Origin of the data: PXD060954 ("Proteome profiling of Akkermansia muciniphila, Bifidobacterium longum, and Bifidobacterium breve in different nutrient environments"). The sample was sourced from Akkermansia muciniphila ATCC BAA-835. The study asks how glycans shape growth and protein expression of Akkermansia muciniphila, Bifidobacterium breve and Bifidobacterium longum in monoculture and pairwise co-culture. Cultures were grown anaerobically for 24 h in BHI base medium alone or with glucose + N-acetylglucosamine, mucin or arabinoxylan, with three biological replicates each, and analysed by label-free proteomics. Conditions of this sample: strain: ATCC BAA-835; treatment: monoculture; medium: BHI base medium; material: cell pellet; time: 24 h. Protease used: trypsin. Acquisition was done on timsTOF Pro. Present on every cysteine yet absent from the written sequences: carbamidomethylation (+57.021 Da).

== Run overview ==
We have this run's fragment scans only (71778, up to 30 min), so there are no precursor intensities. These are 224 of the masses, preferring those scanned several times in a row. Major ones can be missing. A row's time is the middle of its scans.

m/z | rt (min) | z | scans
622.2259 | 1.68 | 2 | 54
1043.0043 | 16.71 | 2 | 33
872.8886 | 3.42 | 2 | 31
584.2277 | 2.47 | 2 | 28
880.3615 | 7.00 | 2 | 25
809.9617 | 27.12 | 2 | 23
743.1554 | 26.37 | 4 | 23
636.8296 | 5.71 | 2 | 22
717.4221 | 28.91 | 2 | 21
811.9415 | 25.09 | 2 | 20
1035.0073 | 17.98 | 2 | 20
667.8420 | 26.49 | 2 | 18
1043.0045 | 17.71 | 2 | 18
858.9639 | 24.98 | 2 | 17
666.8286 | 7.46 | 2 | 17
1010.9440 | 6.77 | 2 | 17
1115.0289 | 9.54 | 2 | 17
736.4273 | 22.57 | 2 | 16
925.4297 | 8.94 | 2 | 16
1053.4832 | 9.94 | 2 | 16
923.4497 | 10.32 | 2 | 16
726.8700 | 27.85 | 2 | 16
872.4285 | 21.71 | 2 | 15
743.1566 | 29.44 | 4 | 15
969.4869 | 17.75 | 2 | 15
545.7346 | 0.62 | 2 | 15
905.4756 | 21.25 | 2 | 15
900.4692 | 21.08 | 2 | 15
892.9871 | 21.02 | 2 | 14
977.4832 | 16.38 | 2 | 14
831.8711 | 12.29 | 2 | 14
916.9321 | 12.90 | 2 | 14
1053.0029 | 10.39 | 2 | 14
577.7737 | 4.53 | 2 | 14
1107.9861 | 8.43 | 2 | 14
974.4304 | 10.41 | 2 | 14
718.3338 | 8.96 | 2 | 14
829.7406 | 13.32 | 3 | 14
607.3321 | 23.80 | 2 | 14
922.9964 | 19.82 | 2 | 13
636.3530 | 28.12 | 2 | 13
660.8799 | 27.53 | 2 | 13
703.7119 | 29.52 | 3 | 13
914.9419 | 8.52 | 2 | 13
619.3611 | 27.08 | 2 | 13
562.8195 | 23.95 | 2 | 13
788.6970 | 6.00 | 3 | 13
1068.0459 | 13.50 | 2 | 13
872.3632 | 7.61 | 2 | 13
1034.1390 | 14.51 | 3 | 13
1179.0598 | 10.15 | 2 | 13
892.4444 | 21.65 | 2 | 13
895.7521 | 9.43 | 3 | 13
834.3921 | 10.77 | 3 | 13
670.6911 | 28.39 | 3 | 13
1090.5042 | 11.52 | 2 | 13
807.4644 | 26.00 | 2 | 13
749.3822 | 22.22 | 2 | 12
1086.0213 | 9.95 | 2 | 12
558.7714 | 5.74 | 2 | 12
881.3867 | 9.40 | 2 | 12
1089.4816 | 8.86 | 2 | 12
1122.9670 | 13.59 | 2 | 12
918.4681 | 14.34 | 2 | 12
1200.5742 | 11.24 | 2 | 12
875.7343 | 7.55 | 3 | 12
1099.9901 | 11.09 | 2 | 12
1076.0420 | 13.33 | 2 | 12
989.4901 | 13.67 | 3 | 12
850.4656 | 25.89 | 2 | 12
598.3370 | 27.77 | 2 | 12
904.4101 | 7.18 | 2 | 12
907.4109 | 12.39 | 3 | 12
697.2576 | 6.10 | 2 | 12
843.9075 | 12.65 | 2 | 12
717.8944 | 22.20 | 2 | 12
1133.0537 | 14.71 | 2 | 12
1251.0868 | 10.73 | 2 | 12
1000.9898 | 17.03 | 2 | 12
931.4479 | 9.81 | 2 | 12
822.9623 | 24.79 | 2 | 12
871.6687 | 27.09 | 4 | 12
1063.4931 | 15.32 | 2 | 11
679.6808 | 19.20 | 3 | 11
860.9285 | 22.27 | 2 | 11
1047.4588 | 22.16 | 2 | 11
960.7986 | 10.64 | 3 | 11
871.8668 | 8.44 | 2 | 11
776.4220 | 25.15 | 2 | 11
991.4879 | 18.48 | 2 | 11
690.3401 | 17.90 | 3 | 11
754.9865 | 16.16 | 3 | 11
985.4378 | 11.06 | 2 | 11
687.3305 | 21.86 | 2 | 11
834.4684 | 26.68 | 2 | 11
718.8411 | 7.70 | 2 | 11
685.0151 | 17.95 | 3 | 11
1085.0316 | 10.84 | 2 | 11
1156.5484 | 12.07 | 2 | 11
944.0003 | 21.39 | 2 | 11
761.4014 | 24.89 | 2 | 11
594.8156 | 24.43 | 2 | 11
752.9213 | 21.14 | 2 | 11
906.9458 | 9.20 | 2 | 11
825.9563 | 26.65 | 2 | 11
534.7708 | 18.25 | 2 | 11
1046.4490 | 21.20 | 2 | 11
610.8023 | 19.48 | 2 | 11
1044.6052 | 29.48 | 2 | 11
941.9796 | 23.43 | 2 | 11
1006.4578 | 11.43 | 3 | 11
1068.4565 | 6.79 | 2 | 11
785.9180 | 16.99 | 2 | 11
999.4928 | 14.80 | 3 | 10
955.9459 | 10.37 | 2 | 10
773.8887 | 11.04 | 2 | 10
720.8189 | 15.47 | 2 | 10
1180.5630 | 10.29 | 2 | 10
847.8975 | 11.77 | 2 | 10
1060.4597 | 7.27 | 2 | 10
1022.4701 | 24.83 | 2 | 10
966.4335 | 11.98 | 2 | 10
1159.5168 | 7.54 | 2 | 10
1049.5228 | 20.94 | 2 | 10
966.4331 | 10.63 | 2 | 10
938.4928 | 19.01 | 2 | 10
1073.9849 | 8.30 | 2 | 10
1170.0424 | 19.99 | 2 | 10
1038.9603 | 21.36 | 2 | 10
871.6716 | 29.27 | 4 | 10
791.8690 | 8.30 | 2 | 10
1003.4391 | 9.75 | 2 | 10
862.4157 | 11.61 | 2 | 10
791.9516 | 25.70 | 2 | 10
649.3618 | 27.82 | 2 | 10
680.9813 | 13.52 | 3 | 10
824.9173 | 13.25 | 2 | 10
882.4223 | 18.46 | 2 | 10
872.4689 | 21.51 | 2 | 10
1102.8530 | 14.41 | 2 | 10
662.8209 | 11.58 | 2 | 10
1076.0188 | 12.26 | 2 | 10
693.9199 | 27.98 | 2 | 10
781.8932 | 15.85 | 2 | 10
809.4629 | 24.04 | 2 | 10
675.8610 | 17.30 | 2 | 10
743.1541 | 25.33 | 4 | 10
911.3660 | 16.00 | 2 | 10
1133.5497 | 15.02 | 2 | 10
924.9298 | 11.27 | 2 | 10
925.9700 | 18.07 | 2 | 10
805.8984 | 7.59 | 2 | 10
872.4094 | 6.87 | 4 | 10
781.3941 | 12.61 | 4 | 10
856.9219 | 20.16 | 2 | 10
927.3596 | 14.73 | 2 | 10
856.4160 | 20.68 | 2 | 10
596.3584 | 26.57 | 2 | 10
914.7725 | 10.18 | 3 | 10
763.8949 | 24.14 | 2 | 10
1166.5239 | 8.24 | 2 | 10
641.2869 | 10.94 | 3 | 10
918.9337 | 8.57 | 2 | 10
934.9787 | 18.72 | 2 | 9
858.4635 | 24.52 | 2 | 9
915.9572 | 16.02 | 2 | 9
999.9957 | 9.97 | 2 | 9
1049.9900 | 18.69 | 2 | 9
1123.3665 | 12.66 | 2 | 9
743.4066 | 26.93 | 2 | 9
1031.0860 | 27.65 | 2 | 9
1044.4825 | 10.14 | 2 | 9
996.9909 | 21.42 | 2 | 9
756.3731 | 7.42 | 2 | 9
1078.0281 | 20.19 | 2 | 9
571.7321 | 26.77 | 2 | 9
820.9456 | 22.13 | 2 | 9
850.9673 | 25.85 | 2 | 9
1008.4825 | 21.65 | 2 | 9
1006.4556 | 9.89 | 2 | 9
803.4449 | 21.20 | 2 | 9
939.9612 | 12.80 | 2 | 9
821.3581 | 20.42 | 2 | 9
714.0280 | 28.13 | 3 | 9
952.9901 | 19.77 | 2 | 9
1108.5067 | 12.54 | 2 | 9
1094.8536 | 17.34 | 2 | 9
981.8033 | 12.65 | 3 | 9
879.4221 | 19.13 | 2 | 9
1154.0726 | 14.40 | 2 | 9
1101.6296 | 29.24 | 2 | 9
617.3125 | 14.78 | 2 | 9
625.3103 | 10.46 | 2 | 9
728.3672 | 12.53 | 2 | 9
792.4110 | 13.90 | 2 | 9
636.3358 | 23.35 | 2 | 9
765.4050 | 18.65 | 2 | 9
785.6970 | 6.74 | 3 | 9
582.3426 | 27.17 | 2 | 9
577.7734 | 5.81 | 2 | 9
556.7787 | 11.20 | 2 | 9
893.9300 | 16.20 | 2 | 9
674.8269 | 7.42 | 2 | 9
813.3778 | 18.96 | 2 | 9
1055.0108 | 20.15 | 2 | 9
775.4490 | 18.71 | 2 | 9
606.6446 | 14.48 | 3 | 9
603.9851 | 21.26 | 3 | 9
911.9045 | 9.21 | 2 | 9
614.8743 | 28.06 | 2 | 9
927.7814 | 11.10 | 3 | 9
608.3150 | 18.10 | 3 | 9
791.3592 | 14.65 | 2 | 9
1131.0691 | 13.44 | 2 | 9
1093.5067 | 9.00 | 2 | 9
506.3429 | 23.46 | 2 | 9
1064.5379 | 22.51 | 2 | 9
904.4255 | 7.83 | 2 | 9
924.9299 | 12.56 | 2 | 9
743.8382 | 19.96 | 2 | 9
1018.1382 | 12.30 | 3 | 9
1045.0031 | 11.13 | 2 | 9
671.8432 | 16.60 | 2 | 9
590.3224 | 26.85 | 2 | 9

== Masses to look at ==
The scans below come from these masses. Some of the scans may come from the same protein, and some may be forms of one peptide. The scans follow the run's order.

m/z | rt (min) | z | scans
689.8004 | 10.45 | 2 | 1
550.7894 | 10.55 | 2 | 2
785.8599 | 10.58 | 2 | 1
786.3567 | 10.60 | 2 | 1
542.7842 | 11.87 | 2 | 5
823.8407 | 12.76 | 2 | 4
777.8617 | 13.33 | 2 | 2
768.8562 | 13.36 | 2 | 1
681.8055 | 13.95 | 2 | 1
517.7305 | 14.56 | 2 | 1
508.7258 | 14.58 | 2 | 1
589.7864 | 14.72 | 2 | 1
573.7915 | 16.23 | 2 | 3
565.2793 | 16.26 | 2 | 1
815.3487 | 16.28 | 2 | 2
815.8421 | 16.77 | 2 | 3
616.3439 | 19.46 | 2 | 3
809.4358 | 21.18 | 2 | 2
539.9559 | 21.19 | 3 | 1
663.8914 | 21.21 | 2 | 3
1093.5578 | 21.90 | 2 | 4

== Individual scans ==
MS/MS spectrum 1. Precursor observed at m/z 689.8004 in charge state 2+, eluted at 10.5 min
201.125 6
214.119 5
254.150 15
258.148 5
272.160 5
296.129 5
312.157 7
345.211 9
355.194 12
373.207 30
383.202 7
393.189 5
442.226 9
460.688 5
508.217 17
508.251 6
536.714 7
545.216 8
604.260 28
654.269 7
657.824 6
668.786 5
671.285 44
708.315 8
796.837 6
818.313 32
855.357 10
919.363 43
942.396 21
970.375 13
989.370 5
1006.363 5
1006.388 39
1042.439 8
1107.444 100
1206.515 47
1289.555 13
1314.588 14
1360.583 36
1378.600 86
First choice: ATVTSTM(ox)YDMSR
Assignment confidence: high, 99%
Close rivals: n/a
From: Peptidase S15 (Amuc_1801, B2UN08)
Interpreted peaks: 1107.44 [y9], 1378.60 [parent], 1206.52 [y10], 671.29 [y5], 919.36 [y7], 1006.39 [y8], 818.31 [y6], 373.21 [b4], 942.40 [y8-CH4SO], 508.22 [y4], 254.15 [b3-H2O], 1289.56 [y11-H2O], 355.19 [b4-H2O], 345.21 [a4], 442.23 [b5-H2O], 545.22 [y9-H2O++], 708.32 [b7], 393.19 [y3], 272.16 [b3], 989.37 [y8-NH3]

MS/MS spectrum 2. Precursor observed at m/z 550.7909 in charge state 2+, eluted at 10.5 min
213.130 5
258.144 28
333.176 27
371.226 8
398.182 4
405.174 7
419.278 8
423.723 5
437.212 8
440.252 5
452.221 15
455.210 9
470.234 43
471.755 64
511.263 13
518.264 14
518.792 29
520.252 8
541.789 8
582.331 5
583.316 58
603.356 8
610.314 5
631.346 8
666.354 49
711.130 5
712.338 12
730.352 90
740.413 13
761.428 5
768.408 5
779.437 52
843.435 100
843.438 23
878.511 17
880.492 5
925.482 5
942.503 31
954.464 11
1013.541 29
First choice: SAVLM(ox)IHGEK
Assignment confidence: high, 99%
Close rivals: n/a
From: Peptidase S15 (Amuc_1801, B2UN08)
Interpreted peaks: 730.35 [y6], 471.76 [y8++], 583.32 [y5], 779.44 [y7-CH4SO], 666.35 [y6-CH4SO], 470.23 [y4], 942.50 [y8], 518.79 [parent-CH4SO++], 1013.54 [y9], 258.14 [b3], 333.18 [y3], 843.44 [y7], 878.51 [y8-CH4SO], 452.22 [y4-H2O], 518.26 [b5], 740.41 [a7], 712.34 [y6-H2O], 954.46 [b9], 541.79 [parent-H2O++], 371.23 [b4], 437.21 [int. IHGE], 631.35 [b6], 925.48 [y8-NH3], 761.43 [b8-CH4SO], 768.41 [b7], 398.18 [int. M(ox)IH]

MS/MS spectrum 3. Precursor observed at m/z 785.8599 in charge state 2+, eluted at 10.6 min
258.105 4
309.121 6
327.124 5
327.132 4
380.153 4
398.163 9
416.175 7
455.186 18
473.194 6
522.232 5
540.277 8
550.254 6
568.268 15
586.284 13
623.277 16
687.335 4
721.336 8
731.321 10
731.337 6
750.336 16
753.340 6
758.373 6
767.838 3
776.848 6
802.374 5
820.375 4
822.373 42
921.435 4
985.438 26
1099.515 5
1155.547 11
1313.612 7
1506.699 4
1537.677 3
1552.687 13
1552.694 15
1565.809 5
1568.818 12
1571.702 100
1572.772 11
First choice: EQSAGLYAQTM(ox)AER
Assignment confidence: high, 99%
Close rivals: n/a
From: Peptidase S15 (Amuc_1801, B2UN08)
Interpreted peaks: 822.37 [y7], 985.44 [y8], 455.19 [b5-H2O], 623.28 [y5], 568.27 [b6-H2O], 586.28 [b6], 1155.55 [y10], 398.16 [b4-H2O], 721.34 [y13++], 1313.61 [y12], 416.18 [b4], 473.19 [b5], 776.85 [parent-H2O++], 731.34 [b7-H2O], 758.37 [y7-CH4SO], 802.37 [b8-H2O], 522.23 [y4], 258.11 [b2], 687.34 [y6-CH4SO], 327.13 [b3-H2O], 820.38 [b8], 921.44 [y8-CH4SO]

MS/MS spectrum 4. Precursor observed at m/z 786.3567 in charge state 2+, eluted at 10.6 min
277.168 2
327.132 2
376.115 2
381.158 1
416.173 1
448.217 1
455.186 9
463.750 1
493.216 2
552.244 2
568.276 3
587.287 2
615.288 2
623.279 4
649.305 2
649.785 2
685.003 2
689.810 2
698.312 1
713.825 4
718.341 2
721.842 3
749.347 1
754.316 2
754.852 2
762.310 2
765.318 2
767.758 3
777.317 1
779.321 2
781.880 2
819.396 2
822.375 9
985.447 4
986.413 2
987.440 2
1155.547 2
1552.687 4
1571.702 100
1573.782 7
First choice: EQSAGLYAQTM(ox)AER selected as M+1
Assignment confidence: low, 60%
Close rivals: n/a
From: Peptidase S15 (Amuc_1801, B2UN08), if the peptide is right
Interpreted peaks: 822.38 [y7], 455.19 [b5-H2O], 985.45 [y8], 623.28 [y5], 568.28 [b6-H2O], 493.22 [y8++], 1155.55 [y10], 327.13 [b3-H2O], 749.35 [b7], 416.17 [b4]

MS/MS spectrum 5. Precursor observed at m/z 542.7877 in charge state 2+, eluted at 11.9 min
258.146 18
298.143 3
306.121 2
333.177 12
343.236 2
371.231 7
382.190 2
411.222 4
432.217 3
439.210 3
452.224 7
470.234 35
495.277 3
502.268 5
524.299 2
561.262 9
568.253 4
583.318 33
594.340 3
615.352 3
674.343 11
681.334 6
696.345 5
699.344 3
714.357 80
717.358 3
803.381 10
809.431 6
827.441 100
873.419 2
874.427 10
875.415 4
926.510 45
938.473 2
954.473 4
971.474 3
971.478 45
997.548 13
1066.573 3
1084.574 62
Against scan 2, this peptide measures about 16.01 Da lighter. The peaks in common include that scan's b3, b4, y3, y4 and y5. Moved by the same mass: that scan's b5 to 502.27, b6 to 615.35, b9 to 938.47, y6 to 714.36, y7 to 827.44.
First choice: SAVLMIHGEK
Assignment confidence: fairly high, 90%
Close rivals: n/a
From: Peptidase S15 (Amuc_1801, B2UN08)
Interpreted peaks: 827.44 [y7], 714.36 [y6], 1084.57 [parent], 926.51 [y8], 470.23 [y4], 583.32 [y5], 258.15 [b3], 997.55 [y9], 333.18 [y3], 371.23 [b4], 452.22 [y4-H2O], 809.43 [b8], 502.27 [b5], 696.35 [y6-H2O], 495.28 [int. LMIH], 615.35 [b6], 439.21 [int. MIHG], 938.47 [b9], 382.19 [int. MIH]

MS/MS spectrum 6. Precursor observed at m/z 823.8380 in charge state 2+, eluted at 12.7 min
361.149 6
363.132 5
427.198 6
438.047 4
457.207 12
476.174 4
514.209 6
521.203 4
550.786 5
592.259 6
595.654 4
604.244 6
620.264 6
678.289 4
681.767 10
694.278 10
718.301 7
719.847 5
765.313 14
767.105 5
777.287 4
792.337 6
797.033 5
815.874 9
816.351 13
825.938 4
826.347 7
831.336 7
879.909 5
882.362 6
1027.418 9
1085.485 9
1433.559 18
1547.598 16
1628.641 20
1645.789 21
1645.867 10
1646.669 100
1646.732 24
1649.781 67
First choice: VNAN(deam)GYFDAM(ox)DADAR
Assignment confidence: fairly high, 95%
Close rivals: n/a
From: Peptidase S15 (Amuc_1801, B2UN08)
Interpreted peaks: 1646.67 [parent], 1433.56 [y13], 1547.60 [y14], 765.31 [y7], 816.35 [y8-CH4SO], 457.21 [b5], 694.28 [y6], 681.77 [y12++], 1027.42 [y9], 514.21 [y9++], 882.36 [b8], 620.26 [b6]

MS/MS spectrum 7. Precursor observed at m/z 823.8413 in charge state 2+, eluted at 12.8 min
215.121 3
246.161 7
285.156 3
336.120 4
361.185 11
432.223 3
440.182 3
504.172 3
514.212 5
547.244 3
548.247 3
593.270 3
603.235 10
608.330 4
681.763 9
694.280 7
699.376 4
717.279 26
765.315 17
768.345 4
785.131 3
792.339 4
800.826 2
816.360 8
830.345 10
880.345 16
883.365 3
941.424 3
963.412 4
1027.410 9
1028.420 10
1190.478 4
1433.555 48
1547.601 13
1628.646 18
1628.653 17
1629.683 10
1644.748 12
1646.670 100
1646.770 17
Same precursor as scan 6 and at about the same time. The peaks in common include that scan's y6, y7, y9, y9++, y12++, y13 and y14.
First choice: VNAN(deam)GYFDAM(ox)DADAR
Assignment confidence: fairly high, 95%
Close rivals: n/a
From: Peptidase S15 (Amuc_1801, B2UN08)
Interpreted peaks: 1646.67 [parent], 1433.56 [y13], 717.28 [y13++], 765.32 [y7], 880.35 [y8], 1547.60 [y14], 361.19 [y3], 1028.42 [y9 13C], 603.24 [b6-NH3], 1027.41 [y9], 681.76 [y12++], 246.16 [y2], 694.28 [y6], 514.21 [y9++], 963.41 [y9-CH4SO], 1190.48 [y10], 336.12 [int. N(deam)GY], 285.16 [b3], 432.22 [y4], 440.18 [b5-NH3], 547.24 [y5]

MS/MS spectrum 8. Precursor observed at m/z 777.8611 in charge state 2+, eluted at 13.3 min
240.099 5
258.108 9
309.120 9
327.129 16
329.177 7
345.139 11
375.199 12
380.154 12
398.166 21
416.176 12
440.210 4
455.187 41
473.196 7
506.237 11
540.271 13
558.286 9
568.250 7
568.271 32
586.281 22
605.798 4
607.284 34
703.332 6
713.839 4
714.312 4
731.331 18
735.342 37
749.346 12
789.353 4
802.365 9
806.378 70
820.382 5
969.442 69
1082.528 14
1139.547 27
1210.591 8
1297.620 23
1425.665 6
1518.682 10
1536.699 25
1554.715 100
Against scan 3, this peptide measures about 16.00 Da lighter. Shared peaks include scan 3's b2, b4, b5, b6 and b8. Moved by the same mass: scan 3's y4 to 506.24, y5 to 607.28, y7 to 806.38, y8 to 969.44, y10 to 1139.55.
First choice: EQSAGLYAQTMAER
Assignment confidence: high, 99%
Close rivals: n/a
From: Peptidase S15 (Amuc_1801, B2UN08)
Interpreted peaks: 1554.72 [parent], 806.38 [y7], 969.44 [y8], 455.19 [b5-H2O], 735.34 [y6], 607.28 [y5], 568.27 [b6-H2O], 1139.55 [y10], 1297.62 [y12], 586.28 [b6], 398.17 [b4-H2O], 731.33 [b7-H2O], 327.13 [b3-H2O], 1082.53 [y9], 749.35 [b7], 416.18 [b4], 375.20 [y3], 345.14 [b3], 506.24 [y4], 558.29 [a6], 258.11 [b2], 802.37 [b8-H2O], 1210.59 [y11], 473.20 [b5], 1425.67 [y13], 820.38 [b8], 240.10 [b2-H2O], 789.35 [y7-NH3], 605.80 [y11++]

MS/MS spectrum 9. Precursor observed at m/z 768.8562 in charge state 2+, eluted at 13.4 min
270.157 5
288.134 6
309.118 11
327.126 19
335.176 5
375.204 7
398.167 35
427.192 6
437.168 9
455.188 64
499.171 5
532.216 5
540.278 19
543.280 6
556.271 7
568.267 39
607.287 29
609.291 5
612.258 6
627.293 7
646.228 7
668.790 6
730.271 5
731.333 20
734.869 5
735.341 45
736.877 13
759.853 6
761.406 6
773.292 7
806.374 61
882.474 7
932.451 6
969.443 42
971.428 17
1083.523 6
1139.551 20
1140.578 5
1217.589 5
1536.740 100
Against scan 8, this peptide measures about 18.01 Da lighter. Shared peaks include scan 8's y3, y5, y6, y7, y8 and y10. Moved by the same mass: scan 8's b3 to 327.13, b4 to 398.17, b5 to 455.19, b6 to 568.27, b7 to 731.33.
First choice: EQS(-h2o)AGLYAQTMAER
Assignment confidence: low, 55%
Close rivals: E(-h2o)QSAGLYAQTMAER (very low, 30%)
The doubt is over which residue is modified.
From: Peptidase S15 (Amuc_1801, B2UN08)
Interpreted peaks for the leading candidate: 455.19 [b5], 806.37 [y7], 735.34 [y6], 969.44 [y8], 568.27 [b6], 398.17 [b4], 607.29 [y5], 731.33 [b7], 1139.55 [y10], 327.13 [b3], 540.28 [a6], 309.12 [b3-H2O], 375.20 [y3], 427.19 [a5], 759.85 [parent-H2O++]

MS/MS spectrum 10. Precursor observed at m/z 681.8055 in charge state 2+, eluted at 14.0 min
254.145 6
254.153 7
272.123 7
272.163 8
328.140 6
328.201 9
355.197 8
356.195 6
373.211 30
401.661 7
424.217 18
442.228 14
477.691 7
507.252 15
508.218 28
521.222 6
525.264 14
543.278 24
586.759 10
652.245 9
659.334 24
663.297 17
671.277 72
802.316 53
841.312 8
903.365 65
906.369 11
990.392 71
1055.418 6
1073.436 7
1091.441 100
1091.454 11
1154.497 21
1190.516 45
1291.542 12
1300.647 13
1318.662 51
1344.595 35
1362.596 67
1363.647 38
Against scan 1, the neutral mass is about 15.99 Da lighter. The peaks in common include scan 1's b3, b4, y4 and y5. Shifted by that mass: that scan's y6 to 802.32, y7 to 903.37, y8 to 990.39, y9 to 1091.45, y10 to 1190.52.
First choice: ATVTSTMYDMSR
Assignment confidence: high, 99%
Close rivals: n/a
From: Peptidase S15 (Amuc_1801, B2UN08)
Interpreted peaks: 671.28 [y5], 990.39 [y8], 1362.60 [parent], 903.37 [y7], 802.32 [y6], 1190.52 [y10], 373.21 [b4], 508.22 [y4], 543.28 [b6-H2O], 442.23 [b5-H2O], 1291.54 [y11], 1091.45 [y9], 586.76 [y10-H2O++], 355.20 [b4-H2O], 272.16 [b3], 254.15 [b3-H2O], 1073.44 [y9-H2O], 401.66 [y6++]

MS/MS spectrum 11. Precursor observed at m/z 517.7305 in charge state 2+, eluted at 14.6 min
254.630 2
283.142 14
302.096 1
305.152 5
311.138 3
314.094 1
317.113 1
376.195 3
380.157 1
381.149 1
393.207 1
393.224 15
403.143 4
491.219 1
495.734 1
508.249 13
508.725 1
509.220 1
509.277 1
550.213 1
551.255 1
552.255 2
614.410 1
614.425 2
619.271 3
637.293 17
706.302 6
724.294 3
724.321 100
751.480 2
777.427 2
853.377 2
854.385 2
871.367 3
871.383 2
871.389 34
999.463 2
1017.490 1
First choice: YFSEDAFR
Assignment confidence: high, 99%
Close rivals: n/a
From: Peptidase S15 (Amuc_1801, B2UN08)
Interpreted peaks: 724.32 [y6], 871.39 [y7], 637.29 [y5], 393.22 [y3], 283.14 [a2], 508.25 [y4], 706.30 [y6-H2O], 403.14 [int. SEDA], 376.20 [y3-NH3], 311.14 [b2], 254.63 [y4++], 853.38 [y7-H2O], 508.73 [parent-H2O++], 380.16 [b3-H2O], 509.22 [parent-NH3++], 491.22 [y4-NH3]

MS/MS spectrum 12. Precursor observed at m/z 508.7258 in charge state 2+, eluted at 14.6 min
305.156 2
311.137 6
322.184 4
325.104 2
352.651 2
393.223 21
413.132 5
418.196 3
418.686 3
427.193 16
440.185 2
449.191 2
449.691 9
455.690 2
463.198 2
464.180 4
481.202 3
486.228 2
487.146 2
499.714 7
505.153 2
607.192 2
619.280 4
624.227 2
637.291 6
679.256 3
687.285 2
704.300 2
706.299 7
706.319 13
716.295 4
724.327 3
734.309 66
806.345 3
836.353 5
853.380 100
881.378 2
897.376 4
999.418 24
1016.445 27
Compared with scan 11, this peptide measures about 18.01 Da lighter. Shared peaks include scan 11's b2, y3 and y5. Moved by the same mass: scan 11's y6 to 706.32, y7 to 853.38.
First choice: YFS(-h2o)EDAFR
Assignment confidence: fairly high, 85%
Close rivals: n/a
From: Peptidase S15 (Amuc_1801, B2UN08)
Interpreted peaks: 853.38 [y7], 1016.45 [parent], 393.22 [y3], 427.19 [y7++], 706.32 [y6], 311.14 [b2], 637.29 [y5], 836.35 [y7-NH3], 619.28 [y5-H2O], 322.18 [y2], 624.23 [b5], 305.16 [y2-NH3]

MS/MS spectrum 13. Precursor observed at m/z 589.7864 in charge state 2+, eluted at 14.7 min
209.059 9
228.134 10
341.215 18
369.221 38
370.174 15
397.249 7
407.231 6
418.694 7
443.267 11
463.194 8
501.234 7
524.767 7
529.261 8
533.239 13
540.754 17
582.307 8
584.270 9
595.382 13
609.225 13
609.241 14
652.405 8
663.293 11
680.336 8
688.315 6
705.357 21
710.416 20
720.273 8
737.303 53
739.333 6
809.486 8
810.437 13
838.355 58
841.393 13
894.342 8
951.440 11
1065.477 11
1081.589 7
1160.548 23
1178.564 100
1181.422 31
First choice: LNLTQEW(diox)DK
Assignment confidence: fairly high, 85%
Close rivals: n/a
From: Peptidase S15 (Amuc_1801, B2UN08)
Interpreted peaks: 1178.56 [parent], 838.36 [y6], 737.30 [y5], 341.22 [b3], 609.24 [y4], 533.24 [y8++], 951.44 [y7], 1065.48 [y8], 228.13 [b2], 720.27 [y5-NH3]

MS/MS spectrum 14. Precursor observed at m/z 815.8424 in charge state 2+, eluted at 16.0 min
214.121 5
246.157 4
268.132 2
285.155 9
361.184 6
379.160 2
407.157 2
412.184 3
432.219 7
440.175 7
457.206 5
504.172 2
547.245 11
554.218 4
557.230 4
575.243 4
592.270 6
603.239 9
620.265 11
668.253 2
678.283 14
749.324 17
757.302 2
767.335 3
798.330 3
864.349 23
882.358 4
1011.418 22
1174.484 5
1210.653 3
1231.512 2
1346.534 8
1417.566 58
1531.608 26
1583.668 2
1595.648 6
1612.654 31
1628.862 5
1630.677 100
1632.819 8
Relative to scan 6, this peptide measures about 15.99 Da lighter. Recurring here: that scan's b5, b6 and b8. Moved by the same mass: that scan's y6 to 678.28, y7 to 749.32, y9 to 1011.42, y13 to 1417.57, y14 to 1531.61.
First choice: VNAN(deam)GYFDAMDADAR
Assignment confidence: high, 99%
Close rivals: n/a
From: Peptidase S15 (Amuc_1801, B2UN08)
Interpreted peaks: 1630.68 [parent], 1417.57 [y13], 1531.61 [y14], 864.35 [y8], 1011.42 [y9], 749.32 [y7], 678.28 [y6], 620.27 [b6], 547.25 [y5], 603.24 [b6-NH3], 285.16 [b3], 1346.53 [y12], 432.22 [y4], 440.18 [b5-NH3], 592.27 [a6], 361.18 [y3], 1174.48 [y10], 214.12 [b2], 457.21 [b5], 246.16 [y2], 882.36 [b8], 767.34 [b7], 1231.51 [y11], 268.13 [b3-NH3], 757.30 [y14-H2O++], 407.16 [int. AN(deam)GY]

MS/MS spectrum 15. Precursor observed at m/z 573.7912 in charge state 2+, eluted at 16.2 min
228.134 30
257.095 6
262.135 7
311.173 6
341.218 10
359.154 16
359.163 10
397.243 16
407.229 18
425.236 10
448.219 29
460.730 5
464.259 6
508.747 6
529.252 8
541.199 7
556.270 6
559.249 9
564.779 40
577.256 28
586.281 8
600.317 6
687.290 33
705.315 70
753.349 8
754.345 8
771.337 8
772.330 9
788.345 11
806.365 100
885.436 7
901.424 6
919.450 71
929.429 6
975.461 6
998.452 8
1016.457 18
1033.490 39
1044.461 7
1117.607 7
Compared with scan 13, the neutral mass is about 31.99 Da lighter. The peaks in common include scan 13's b2 and b3. Moved by the same mass: scan 13's y4 to 577.26, y5 to 705.32, y6 to 806.37, y7 to 919.45, y8 to 1033.49.
First choice: LNLTQEWDK
Assignment confidence: high, 99%
Close rivals: n/a
From: Peptidase S15 (Amuc_1801, B2UN08)
Interpreted peaks: 806.37 [y6], 919.45 [y7], 705.32 [y5], 564.78 [parent-H2O++], 1033.49 [y8], 228.13 [b2], 448.22 [y3], 577.26 [y4], 1016.46 [y8-NH3], 359.15 [int. TQE], 788.35 [y6-H2O], 425.24 [b4-NH3], 341.22 [b3], 559.25 [y4-H2O], 262.14 [y2], 885.44 [b7], 508.75 [y8-NH3++], 901.42 [y7-H2O]

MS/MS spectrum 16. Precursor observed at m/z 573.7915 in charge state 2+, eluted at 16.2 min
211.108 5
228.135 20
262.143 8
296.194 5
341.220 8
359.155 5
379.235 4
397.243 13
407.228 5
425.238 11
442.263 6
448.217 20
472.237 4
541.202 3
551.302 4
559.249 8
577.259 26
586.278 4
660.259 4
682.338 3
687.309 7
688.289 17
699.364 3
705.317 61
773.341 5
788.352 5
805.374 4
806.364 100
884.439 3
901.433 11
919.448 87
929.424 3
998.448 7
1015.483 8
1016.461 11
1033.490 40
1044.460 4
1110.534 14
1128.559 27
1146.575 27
The same precursor as scan 15 and at about the same time. The peaks in common include that scan's b2, b3, y3, y4, y5, y6, y7 and y8.
First choice: LNLTQEWDK
Assignment confidence: high, 99%
Close rivals: n/a
From: Peptidase S15 (Amuc_1801, B2UN08)
Interpreted peaks: 806.36 [y6], 919.45 [y7], 705.32 [y5], 1033.49 [y8], 1146.58 [parent], 577.26 [y4], 228.14 [b2], 448.22 [y3], 688.29 [y5-NH3], 425.24 [b4-NH3], 901.43 [y7-H2O], 1016.46 [y8-NH3], 559.25 [y4-H2O], 1015.48 [y8-H2O], 341.22 [b3], 687.31 [y5-H2O], 442.26 [b4], 211.11 [b2-NH3], 359.16 [int. TQE], 788.35 [y6-H2O], 472.24 [int. LTQE], 699.36 [b6], 682.34 [b6-NH3]

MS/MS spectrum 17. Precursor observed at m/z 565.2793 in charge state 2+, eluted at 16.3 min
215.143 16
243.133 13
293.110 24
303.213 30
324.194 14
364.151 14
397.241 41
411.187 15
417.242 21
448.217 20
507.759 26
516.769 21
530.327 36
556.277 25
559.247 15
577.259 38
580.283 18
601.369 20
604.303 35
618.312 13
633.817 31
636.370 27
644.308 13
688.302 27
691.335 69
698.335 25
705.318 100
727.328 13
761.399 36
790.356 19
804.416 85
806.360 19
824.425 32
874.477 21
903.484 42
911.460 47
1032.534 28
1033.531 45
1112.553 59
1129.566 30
Relative to scan 15, this peptide measures about 17.02 Da lighter. Shared peaks include scan 15's y3, y4, y5 and y6. Moved by the same mass: that scan's b3 to 324.19.
First choice: LN(-nh3)LTQEWDK
Assignment confidence: medium, 70%
Close rivals: n/a
From: Peptidase S15 (Amuc_1801, B2UN08), if the peptide is right
Interpreted peaks: 705.32 [y5], 577.26 [y4], 556.28 [parent-H2O++], 448.22 [y3], 806.36 [y6], 559.25 [y4-H2O], 324.19 [b3]

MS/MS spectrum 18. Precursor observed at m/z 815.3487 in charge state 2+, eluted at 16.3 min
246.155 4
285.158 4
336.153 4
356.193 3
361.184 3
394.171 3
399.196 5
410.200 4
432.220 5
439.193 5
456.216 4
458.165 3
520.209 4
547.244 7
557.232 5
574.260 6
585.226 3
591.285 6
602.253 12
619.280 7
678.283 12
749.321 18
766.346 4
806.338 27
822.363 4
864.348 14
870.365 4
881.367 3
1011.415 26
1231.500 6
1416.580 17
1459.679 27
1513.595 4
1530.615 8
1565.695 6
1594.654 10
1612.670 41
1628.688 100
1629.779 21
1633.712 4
Against scan 14, this peptide measures about 0.99 Da lighter. Shared peaks include that scan's y3, y4, y5, y6, y7, y8, y9 and y11. Moved by the same mass: that scan's b5 to 456.22, b6 to 619.28, b7 to 766.35, b8 to 881.37, y13 to 1416.58.
First choice: VNANGYFDAMDADAR
Assignment confidence: high, 99%
Close rivals: n/a
From: Peptidase S15 (Amuc_1801, B2UN08)
Interpreted peaks: 806.34 [parent-H2O++], 1011.42 [y9], 749.32 [y7], 1416.58 [y13], 864.35 [y8], 602.25 [b6-NH3], 678.28 [y6], 1530.62 [y14], 547.24 [y5], 619.28 [b6], 1231.50 [y11], 591.29 [a6], 432.22 [y4], 399.20 [b4], 439.19 [b5-NH3], 1513.60 [y14-NH3], 766.35 [b7], 285.16 [b3], 456.22 [b5], 246.16 [y2], 881.37 [b8], 361.18 [y3]

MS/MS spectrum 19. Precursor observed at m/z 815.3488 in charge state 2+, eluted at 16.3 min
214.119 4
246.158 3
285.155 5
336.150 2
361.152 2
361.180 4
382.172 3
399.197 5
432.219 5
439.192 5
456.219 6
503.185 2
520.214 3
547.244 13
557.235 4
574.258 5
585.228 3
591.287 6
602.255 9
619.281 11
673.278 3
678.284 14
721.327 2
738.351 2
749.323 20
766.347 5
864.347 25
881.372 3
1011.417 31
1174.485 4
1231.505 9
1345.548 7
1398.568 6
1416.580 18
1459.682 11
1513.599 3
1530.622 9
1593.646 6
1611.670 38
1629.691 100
The same precursor as scan 18 and at about the same time. The peaks in common include that scan's y5, y6, y7, y8, y9, y11, y13 and y14.
First choice: VNANGYFDAMDADAR
Assignment confidence: high, 99%
Close rivals: n/a
From: Peptidase S15 (Amuc_1801, B2UN08)
Interpreted peaks: 1629.69 [parent], 1011.42 [y9], 864.35 [y8], 749.32 [y7], 1416.58 [y13], 678.28 [y6], 547.24 [y5], 619.28 [b6], 602.26 [b6-NH3], 1231.51 [y11], 1530.62 [y14], 1345.55 [y12], 591.29 [a6], 1398.57 [y13-H2O], 456.22 [b5], 399.20 [b4], 432.22 [y4], 285.16 [b3], 439.19 [b5-NH3], 766.35 [b7], 1174.49 [y10], 361.18 [y3], 214.12 [b2], 246.16 [y2], 1513.60 [y14-NH3], 881.37 [b8], 673.28 [y12++], 382.17 [b4-NH3], 738.35 [a7]

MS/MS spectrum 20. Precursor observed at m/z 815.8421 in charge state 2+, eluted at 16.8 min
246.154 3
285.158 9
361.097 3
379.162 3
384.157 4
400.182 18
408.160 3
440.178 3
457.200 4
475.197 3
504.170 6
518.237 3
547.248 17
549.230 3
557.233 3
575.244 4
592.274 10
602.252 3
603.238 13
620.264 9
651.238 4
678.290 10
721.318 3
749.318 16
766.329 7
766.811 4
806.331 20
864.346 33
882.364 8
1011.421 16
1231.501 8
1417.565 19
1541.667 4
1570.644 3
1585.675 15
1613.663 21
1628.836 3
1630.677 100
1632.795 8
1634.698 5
The same precursor as scan 14. The peaks in common include that scan's y2, y5, y6, y7, y8, y9, y11 and y13.
First choice: VNAN(deam)GYFDAMDADAR
Assignment confidence: high, 98%
Close rivals: n/a
From: Peptidase S15 (Amuc_1801, B2UN08)
Interpreted peaks: 1630.68 [parent], 864.35 [y8], 1417.57 [y13], 400.18 [b4], 547.25 [y5], 1011.42 [y9], 749.32 [y7], 603.24 [b6-NH3], 678.29 [y6], 592.27 [a6], 285.16 [b3], 620.26 [b6], 1231.50 [y11], 882.36 [b8], 457.20 [b5], 440.18 [b5-NH3], 602.25 [b6-H2O], 246.15 [y2]

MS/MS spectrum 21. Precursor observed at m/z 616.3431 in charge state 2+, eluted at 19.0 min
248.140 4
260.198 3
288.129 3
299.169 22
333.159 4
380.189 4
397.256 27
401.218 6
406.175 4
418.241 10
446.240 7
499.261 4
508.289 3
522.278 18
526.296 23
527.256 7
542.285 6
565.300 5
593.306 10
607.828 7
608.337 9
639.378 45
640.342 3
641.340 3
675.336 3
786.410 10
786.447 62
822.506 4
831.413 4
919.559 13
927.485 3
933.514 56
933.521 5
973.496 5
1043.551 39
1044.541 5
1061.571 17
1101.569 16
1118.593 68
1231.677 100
First choice: IGQFFLEHLK
Assignment confidence: high, 99%
Close rivals: n/a
From: Peptidase S15 (Amuc_1801, B2UN08)
Interpreted peaks: 1231.68 [parent], 1118.59 [y9], 786.45 [y6], 639.38 [y5], 1043.55 [y8-H2O], 397.26 [y3], 526.30 [y4], 299.17 [b3], 522.28 [y8-H2O++], 1061.57 [y8], 1101.57 [y9-NH3], 418.24 [a4], 593.31 [b5], 527.26 [int. FLEH], 446.24 [b4], 607.83 [parent-NH3++], 933.52 [y7], 1044.54 [y8-NH3], 380.19 [int. LEH], 508.29 [y4-H2O], 260.20 [y2]

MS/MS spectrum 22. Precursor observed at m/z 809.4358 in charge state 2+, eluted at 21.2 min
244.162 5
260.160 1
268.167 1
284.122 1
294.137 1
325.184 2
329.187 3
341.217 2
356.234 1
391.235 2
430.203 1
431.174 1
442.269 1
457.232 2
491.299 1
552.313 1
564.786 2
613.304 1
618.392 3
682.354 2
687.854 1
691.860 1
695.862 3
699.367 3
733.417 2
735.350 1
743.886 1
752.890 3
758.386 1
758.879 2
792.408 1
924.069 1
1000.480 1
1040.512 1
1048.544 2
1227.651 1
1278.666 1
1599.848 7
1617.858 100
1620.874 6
Compared with scan 16, this peptide measures about 471.29 Da heavier. Recurring here: that scan's b3, b4 and b6. Moved by the same mass: that scan's y4 to 1048.54 (y8 here).
First choice: LNLTQEWDKVFPK
Assignment confidence: high, 99%
Close rivals: n/a
From: Peptidase S15 (Amuc_1801, B2UN08)
Interpreted peaks: 1617.86 [parent], 244.16 [y2], 695.86 [y11++], 618.39 [y5], 699.37 [b6], 752.89 [y12++], 1048.54 [y8], 391.24 [y3], 682.35 [b6-NH3], 564.79 [b9++], 733.42 [y6], 341.22 [b3], 442.27 [b4], 1227.65 [b10], 552.31 [b5-H2O], 687.85 [b11++], 743.89 [y12-H2O++], 1000.48 [b8]

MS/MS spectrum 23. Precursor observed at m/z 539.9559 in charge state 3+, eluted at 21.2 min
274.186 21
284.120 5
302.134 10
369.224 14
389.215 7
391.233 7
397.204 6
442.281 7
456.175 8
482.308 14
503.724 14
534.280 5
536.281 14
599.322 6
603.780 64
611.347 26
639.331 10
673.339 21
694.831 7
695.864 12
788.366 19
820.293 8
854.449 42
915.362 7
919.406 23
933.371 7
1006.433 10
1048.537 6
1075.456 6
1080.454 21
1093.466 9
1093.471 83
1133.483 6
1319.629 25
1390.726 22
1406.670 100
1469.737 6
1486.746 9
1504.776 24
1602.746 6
Same neutral mass as scan 22, at another charge and at about the same time. The peaks in common include scan 22's y3, y8 and y11++.
First choice: LNLTQEWDKVFPK
Assignment confidence: fairly high, 90%
Close rivals: n/a
From: Peptidase S15 (Amuc_1801, B2UN08)
Interpreted peaks: 1504.78 [y12], 1390.73 [y11], 695.86 [y11++], 639.33 [y10++], 1486.75 [y12-H2O], 391.23 [y3], 1048.54 [y8], 534.28 [parent-NH3+++]
Likely also present: DVSLLSSMDHFDVR/3 at m/z 540.93, with 274.19 [y2], 302.13 [b3], 389.22 [y3], 536.28 [y4], 673.34 [y5], 788.37 [y6], 919.41 [y7], 1006.43 [y8], 1093.47 [y9], 1319.63 [y11], 1406.67 [y12]

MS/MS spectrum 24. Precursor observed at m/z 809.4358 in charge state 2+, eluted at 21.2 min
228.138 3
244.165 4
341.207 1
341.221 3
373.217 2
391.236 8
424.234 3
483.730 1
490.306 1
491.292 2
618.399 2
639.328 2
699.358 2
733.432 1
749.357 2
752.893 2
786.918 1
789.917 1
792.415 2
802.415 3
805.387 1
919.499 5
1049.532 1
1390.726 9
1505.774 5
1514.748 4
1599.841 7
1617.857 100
Same precursor as scan 22 and at about the same time. Recurring here: scan 22's b3, b6, y2, y3, y5, y6 and y12++.
First choice: LNLTQEWDKVFPK
Assignment confidence: high, 99%
Close rivals: n/a
From: Peptidase S15 (Amuc_1801, B2UN08)
Interpreted peaks: 1617.86 [parent], 1390.73 [y11], 391.24 [y3], 919.50 [y7], 244.17 [y2], 341.22 [b3], 228.14 [b2], 752.89 [y12++], 639.33 [y10++], 618.40 [y5], 699.36 [b6], 733.43 [y6], 490.31 [y4]

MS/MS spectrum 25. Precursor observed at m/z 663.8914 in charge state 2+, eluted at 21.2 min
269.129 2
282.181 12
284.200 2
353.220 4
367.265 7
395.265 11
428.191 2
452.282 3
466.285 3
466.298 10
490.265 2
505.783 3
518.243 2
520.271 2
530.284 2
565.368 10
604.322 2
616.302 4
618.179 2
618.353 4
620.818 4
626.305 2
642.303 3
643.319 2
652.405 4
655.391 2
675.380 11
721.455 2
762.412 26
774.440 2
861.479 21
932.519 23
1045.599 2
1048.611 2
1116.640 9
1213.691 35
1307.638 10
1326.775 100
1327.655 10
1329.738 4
First choice: LPAIAVSGPFGAVK
Assignment confidence: high, 99%
Close rivals: n/a
From: Peptidase S15 (Amuc_1801, B2UN08)
Interpreted peaks: 1326.78 [parent], 1213.69 [y13], 762.41 [y8], 932.52 [y10], 861.48 [y9], 282.18 [b3], 675.38 [y7], 395.27 [b4], 466.30 [b5], 565.37 [b6], 1116.64 [y12], 652.41 [b7], 353.22 [int. PAIA], 618.35 [y6], 452.28 [int. PAIAV], 1045.60 [y11]

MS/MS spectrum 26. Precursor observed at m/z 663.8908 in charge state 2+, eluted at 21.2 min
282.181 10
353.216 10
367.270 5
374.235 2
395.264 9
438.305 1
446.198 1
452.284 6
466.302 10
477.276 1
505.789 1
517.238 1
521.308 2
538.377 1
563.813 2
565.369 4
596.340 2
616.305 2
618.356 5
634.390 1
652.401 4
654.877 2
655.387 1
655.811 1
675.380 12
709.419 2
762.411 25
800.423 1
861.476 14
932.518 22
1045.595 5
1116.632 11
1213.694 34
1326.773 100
Same precursor as scan 25 and at about the same time. Shared peaks include that scan's y6, y7, y8, y9, y10, y11, y12 and y13.
First choice: LPAIAVSGPFGAVK
Assignment confidence: high, 99%
Close rivals: n/a
From: Peptidase S15 (Amuc_1801, B2UN08)
Interpreted peaks: 1326.77 [parent], 1213.69 [y13], 762.41 [y8], 932.52 [y10], 861.48 [y9], 675.38 [y7], 1116.63 [y12], 282.18 [b3], 353.22 [int. PAIA], 466.30 [b5], 395.26 [b4], 452.28 [int. PAIAV], 618.36 [y6], 1045.60 [y11], 367.27 [a4], 565.37 [b6], 652.40 [b7], 709.42 [b8], 654.88 [parent-H2O++], 374.24 [y4], 521.31 [y5], 655.39 [parent-NH3++], 438.31 [a5], 634.39 [b7-H2O]

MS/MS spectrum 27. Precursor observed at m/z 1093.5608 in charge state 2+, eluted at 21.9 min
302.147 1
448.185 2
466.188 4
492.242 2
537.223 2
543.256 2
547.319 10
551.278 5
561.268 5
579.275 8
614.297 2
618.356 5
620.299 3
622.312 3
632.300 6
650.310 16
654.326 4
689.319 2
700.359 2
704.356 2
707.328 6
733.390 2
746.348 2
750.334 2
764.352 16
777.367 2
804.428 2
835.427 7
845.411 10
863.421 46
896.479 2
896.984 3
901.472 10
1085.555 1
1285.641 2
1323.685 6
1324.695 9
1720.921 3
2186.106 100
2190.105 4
First choice: SGSYALAGGVPDPLPADAPGFVK
Assignment confidence: high, 99%
Close rivals: n/a
From: Peptidase S15 (Amuc_1801, B2UN08)
Interpreted peaks: 2186.11 [parent], 863.42 [b10], 650.31 [b7], 764.35 [b9], 547.32 [y5], 901.47 [y9], 845.41 [b10-H2O], 579.28 [b6], 835.43 [a10], 707.33 [b8], 632.30 [b7-H2O], 1323.69 [y13], 561.27 [b6-H2O], 551.28 [a6], 618.36 [y6], 466.19 [b5], 622.31 [a7], 1720.92 [y18], 896.98 [y19++ 13C], 804.43 [y8], 689.32 [b8-H2O], 1285.64 [b14], 896.48 [y19++], 733.39 [y7], 746.35 [b9-H2O], 448.19 [b5-H2O], 302.15 [int. PGF]

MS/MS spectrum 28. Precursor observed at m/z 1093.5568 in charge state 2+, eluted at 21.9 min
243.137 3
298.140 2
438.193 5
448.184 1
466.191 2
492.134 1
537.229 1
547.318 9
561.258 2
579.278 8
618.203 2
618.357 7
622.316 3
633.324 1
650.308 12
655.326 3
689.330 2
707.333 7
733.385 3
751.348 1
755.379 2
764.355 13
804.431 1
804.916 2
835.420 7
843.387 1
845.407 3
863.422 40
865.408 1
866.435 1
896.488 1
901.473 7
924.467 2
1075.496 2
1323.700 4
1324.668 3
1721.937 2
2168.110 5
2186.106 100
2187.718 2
The same precursor as scan 27 and at about the same time. Recurring here: scan 27's b10, y5, y6, y7, y8, y9, y13 and y19++.
First choice: SGSYALAGGVPDPLPADAPGFVK
Assignment confidence: high, 99%
Close rivals: n/a
From: Peptidase S15 (Amuc_1801, B2UN08)
Interpreted peaks: 2186.11 [parent], 863.42 [b10], 764.36 [b9], 650.31 [b7], 547.32 [y5], 579.28 [b6], 618.36 [y6], 707.33 [b8], 901.47 [y9], 438.19 [a5], 1323.70 [y13], 845.41 [b10-H2O], 622.32 [a7], 733.39 [y7], 561.26 [b6-H2O], 466.19 [b5], 1075.50 [b12], 689.33 [b8-H2O], 448.18 [b5-H2O], 896.49 [y19++], 804.43 [y8]

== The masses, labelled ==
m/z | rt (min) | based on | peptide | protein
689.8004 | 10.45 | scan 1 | ATVTSTM(ox)YDMSR | Peptidase S15 (B2UN08)
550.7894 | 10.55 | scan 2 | SAVLM(ox)IHGEK | Peptidase S15 (B2UN08)
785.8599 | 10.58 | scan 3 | EQSAGLYAQTM(ox)AER | Peptidase S15 (B2UN08)
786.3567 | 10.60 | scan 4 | EQSAGLYAQTM(ox)AER selected as M+1 (uncertain) | Peptidase S15 (B2UN08), if the peptide is right
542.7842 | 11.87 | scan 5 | SAVLMIHGEK | Peptidase S15 (B2UN08)
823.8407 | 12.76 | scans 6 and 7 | VNAN(deam)GYFDAM(ox)DADAR | Peptidase S15 (B2UN08)
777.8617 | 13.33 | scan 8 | EQSAGLYAQTMAER | Peptidase S15 (B2UN08)
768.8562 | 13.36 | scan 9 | EQS(-h2o)AGLYAQTMAER (site uncertain) | Peptidase S15 (B2UN08)
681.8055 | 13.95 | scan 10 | ATVTSTMYDMSR | Peptidase S15 (B2UN08)
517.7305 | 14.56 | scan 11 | YFSEDAFR | Peptidase S15 (B2UN08)
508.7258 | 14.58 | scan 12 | YFS(-h2o)EDAFR | Peptidase S15 (B2UN08)
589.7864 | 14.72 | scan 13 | LNLTQEW(diox)DK | Peptidase S15 (B2UN08)
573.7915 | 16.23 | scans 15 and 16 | LNLTQEWDK | Peptidase S15 (B2UN08)
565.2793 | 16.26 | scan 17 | LN(-nh3)LTQEWDK (uncertain) | Peptidase S15 (B2UN08), if the peptide is right
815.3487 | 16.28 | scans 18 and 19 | VNANGYFDAMDADAR | Peptidase S15 (B2UN08)
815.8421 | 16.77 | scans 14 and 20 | VNAN(deam)GYFDAMDADAR | Peptidase S15 (B2UN08)
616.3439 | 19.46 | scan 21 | IGQFFLEHLK | Peptidase S15 (B2UN08)
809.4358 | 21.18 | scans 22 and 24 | LNLTQEWDKVFPK | Peptidase S15 (B2UN08)
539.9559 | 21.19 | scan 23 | LNLTQEWDKVFPK | Peptidase S15 (B2UN08)
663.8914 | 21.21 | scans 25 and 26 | LPAIAVSGPFGAVK | Peptidase S15 (B2UN08)
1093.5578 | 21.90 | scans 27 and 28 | SGSYALAGGVPDPLPADAPGFVK | Peptidase S15 (B2UN08)

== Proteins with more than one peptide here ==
- Scans 1, 2, 3, 5, 6, 7, 8, 9, 10, 11, 12, 13, 14, 15, 16, 18, 19, 20, 21, 22, 23, 24, 25, 26, 27 and 28: 10 peptides of Peptidase S15 (Amuc_1801, B2UN08). These scans cover residues 40-52, 85-112, 186-212, 229-251, 296-305, 310-317 and 350-359 of its 359 residues. Scans 4 and 17 may belong here too.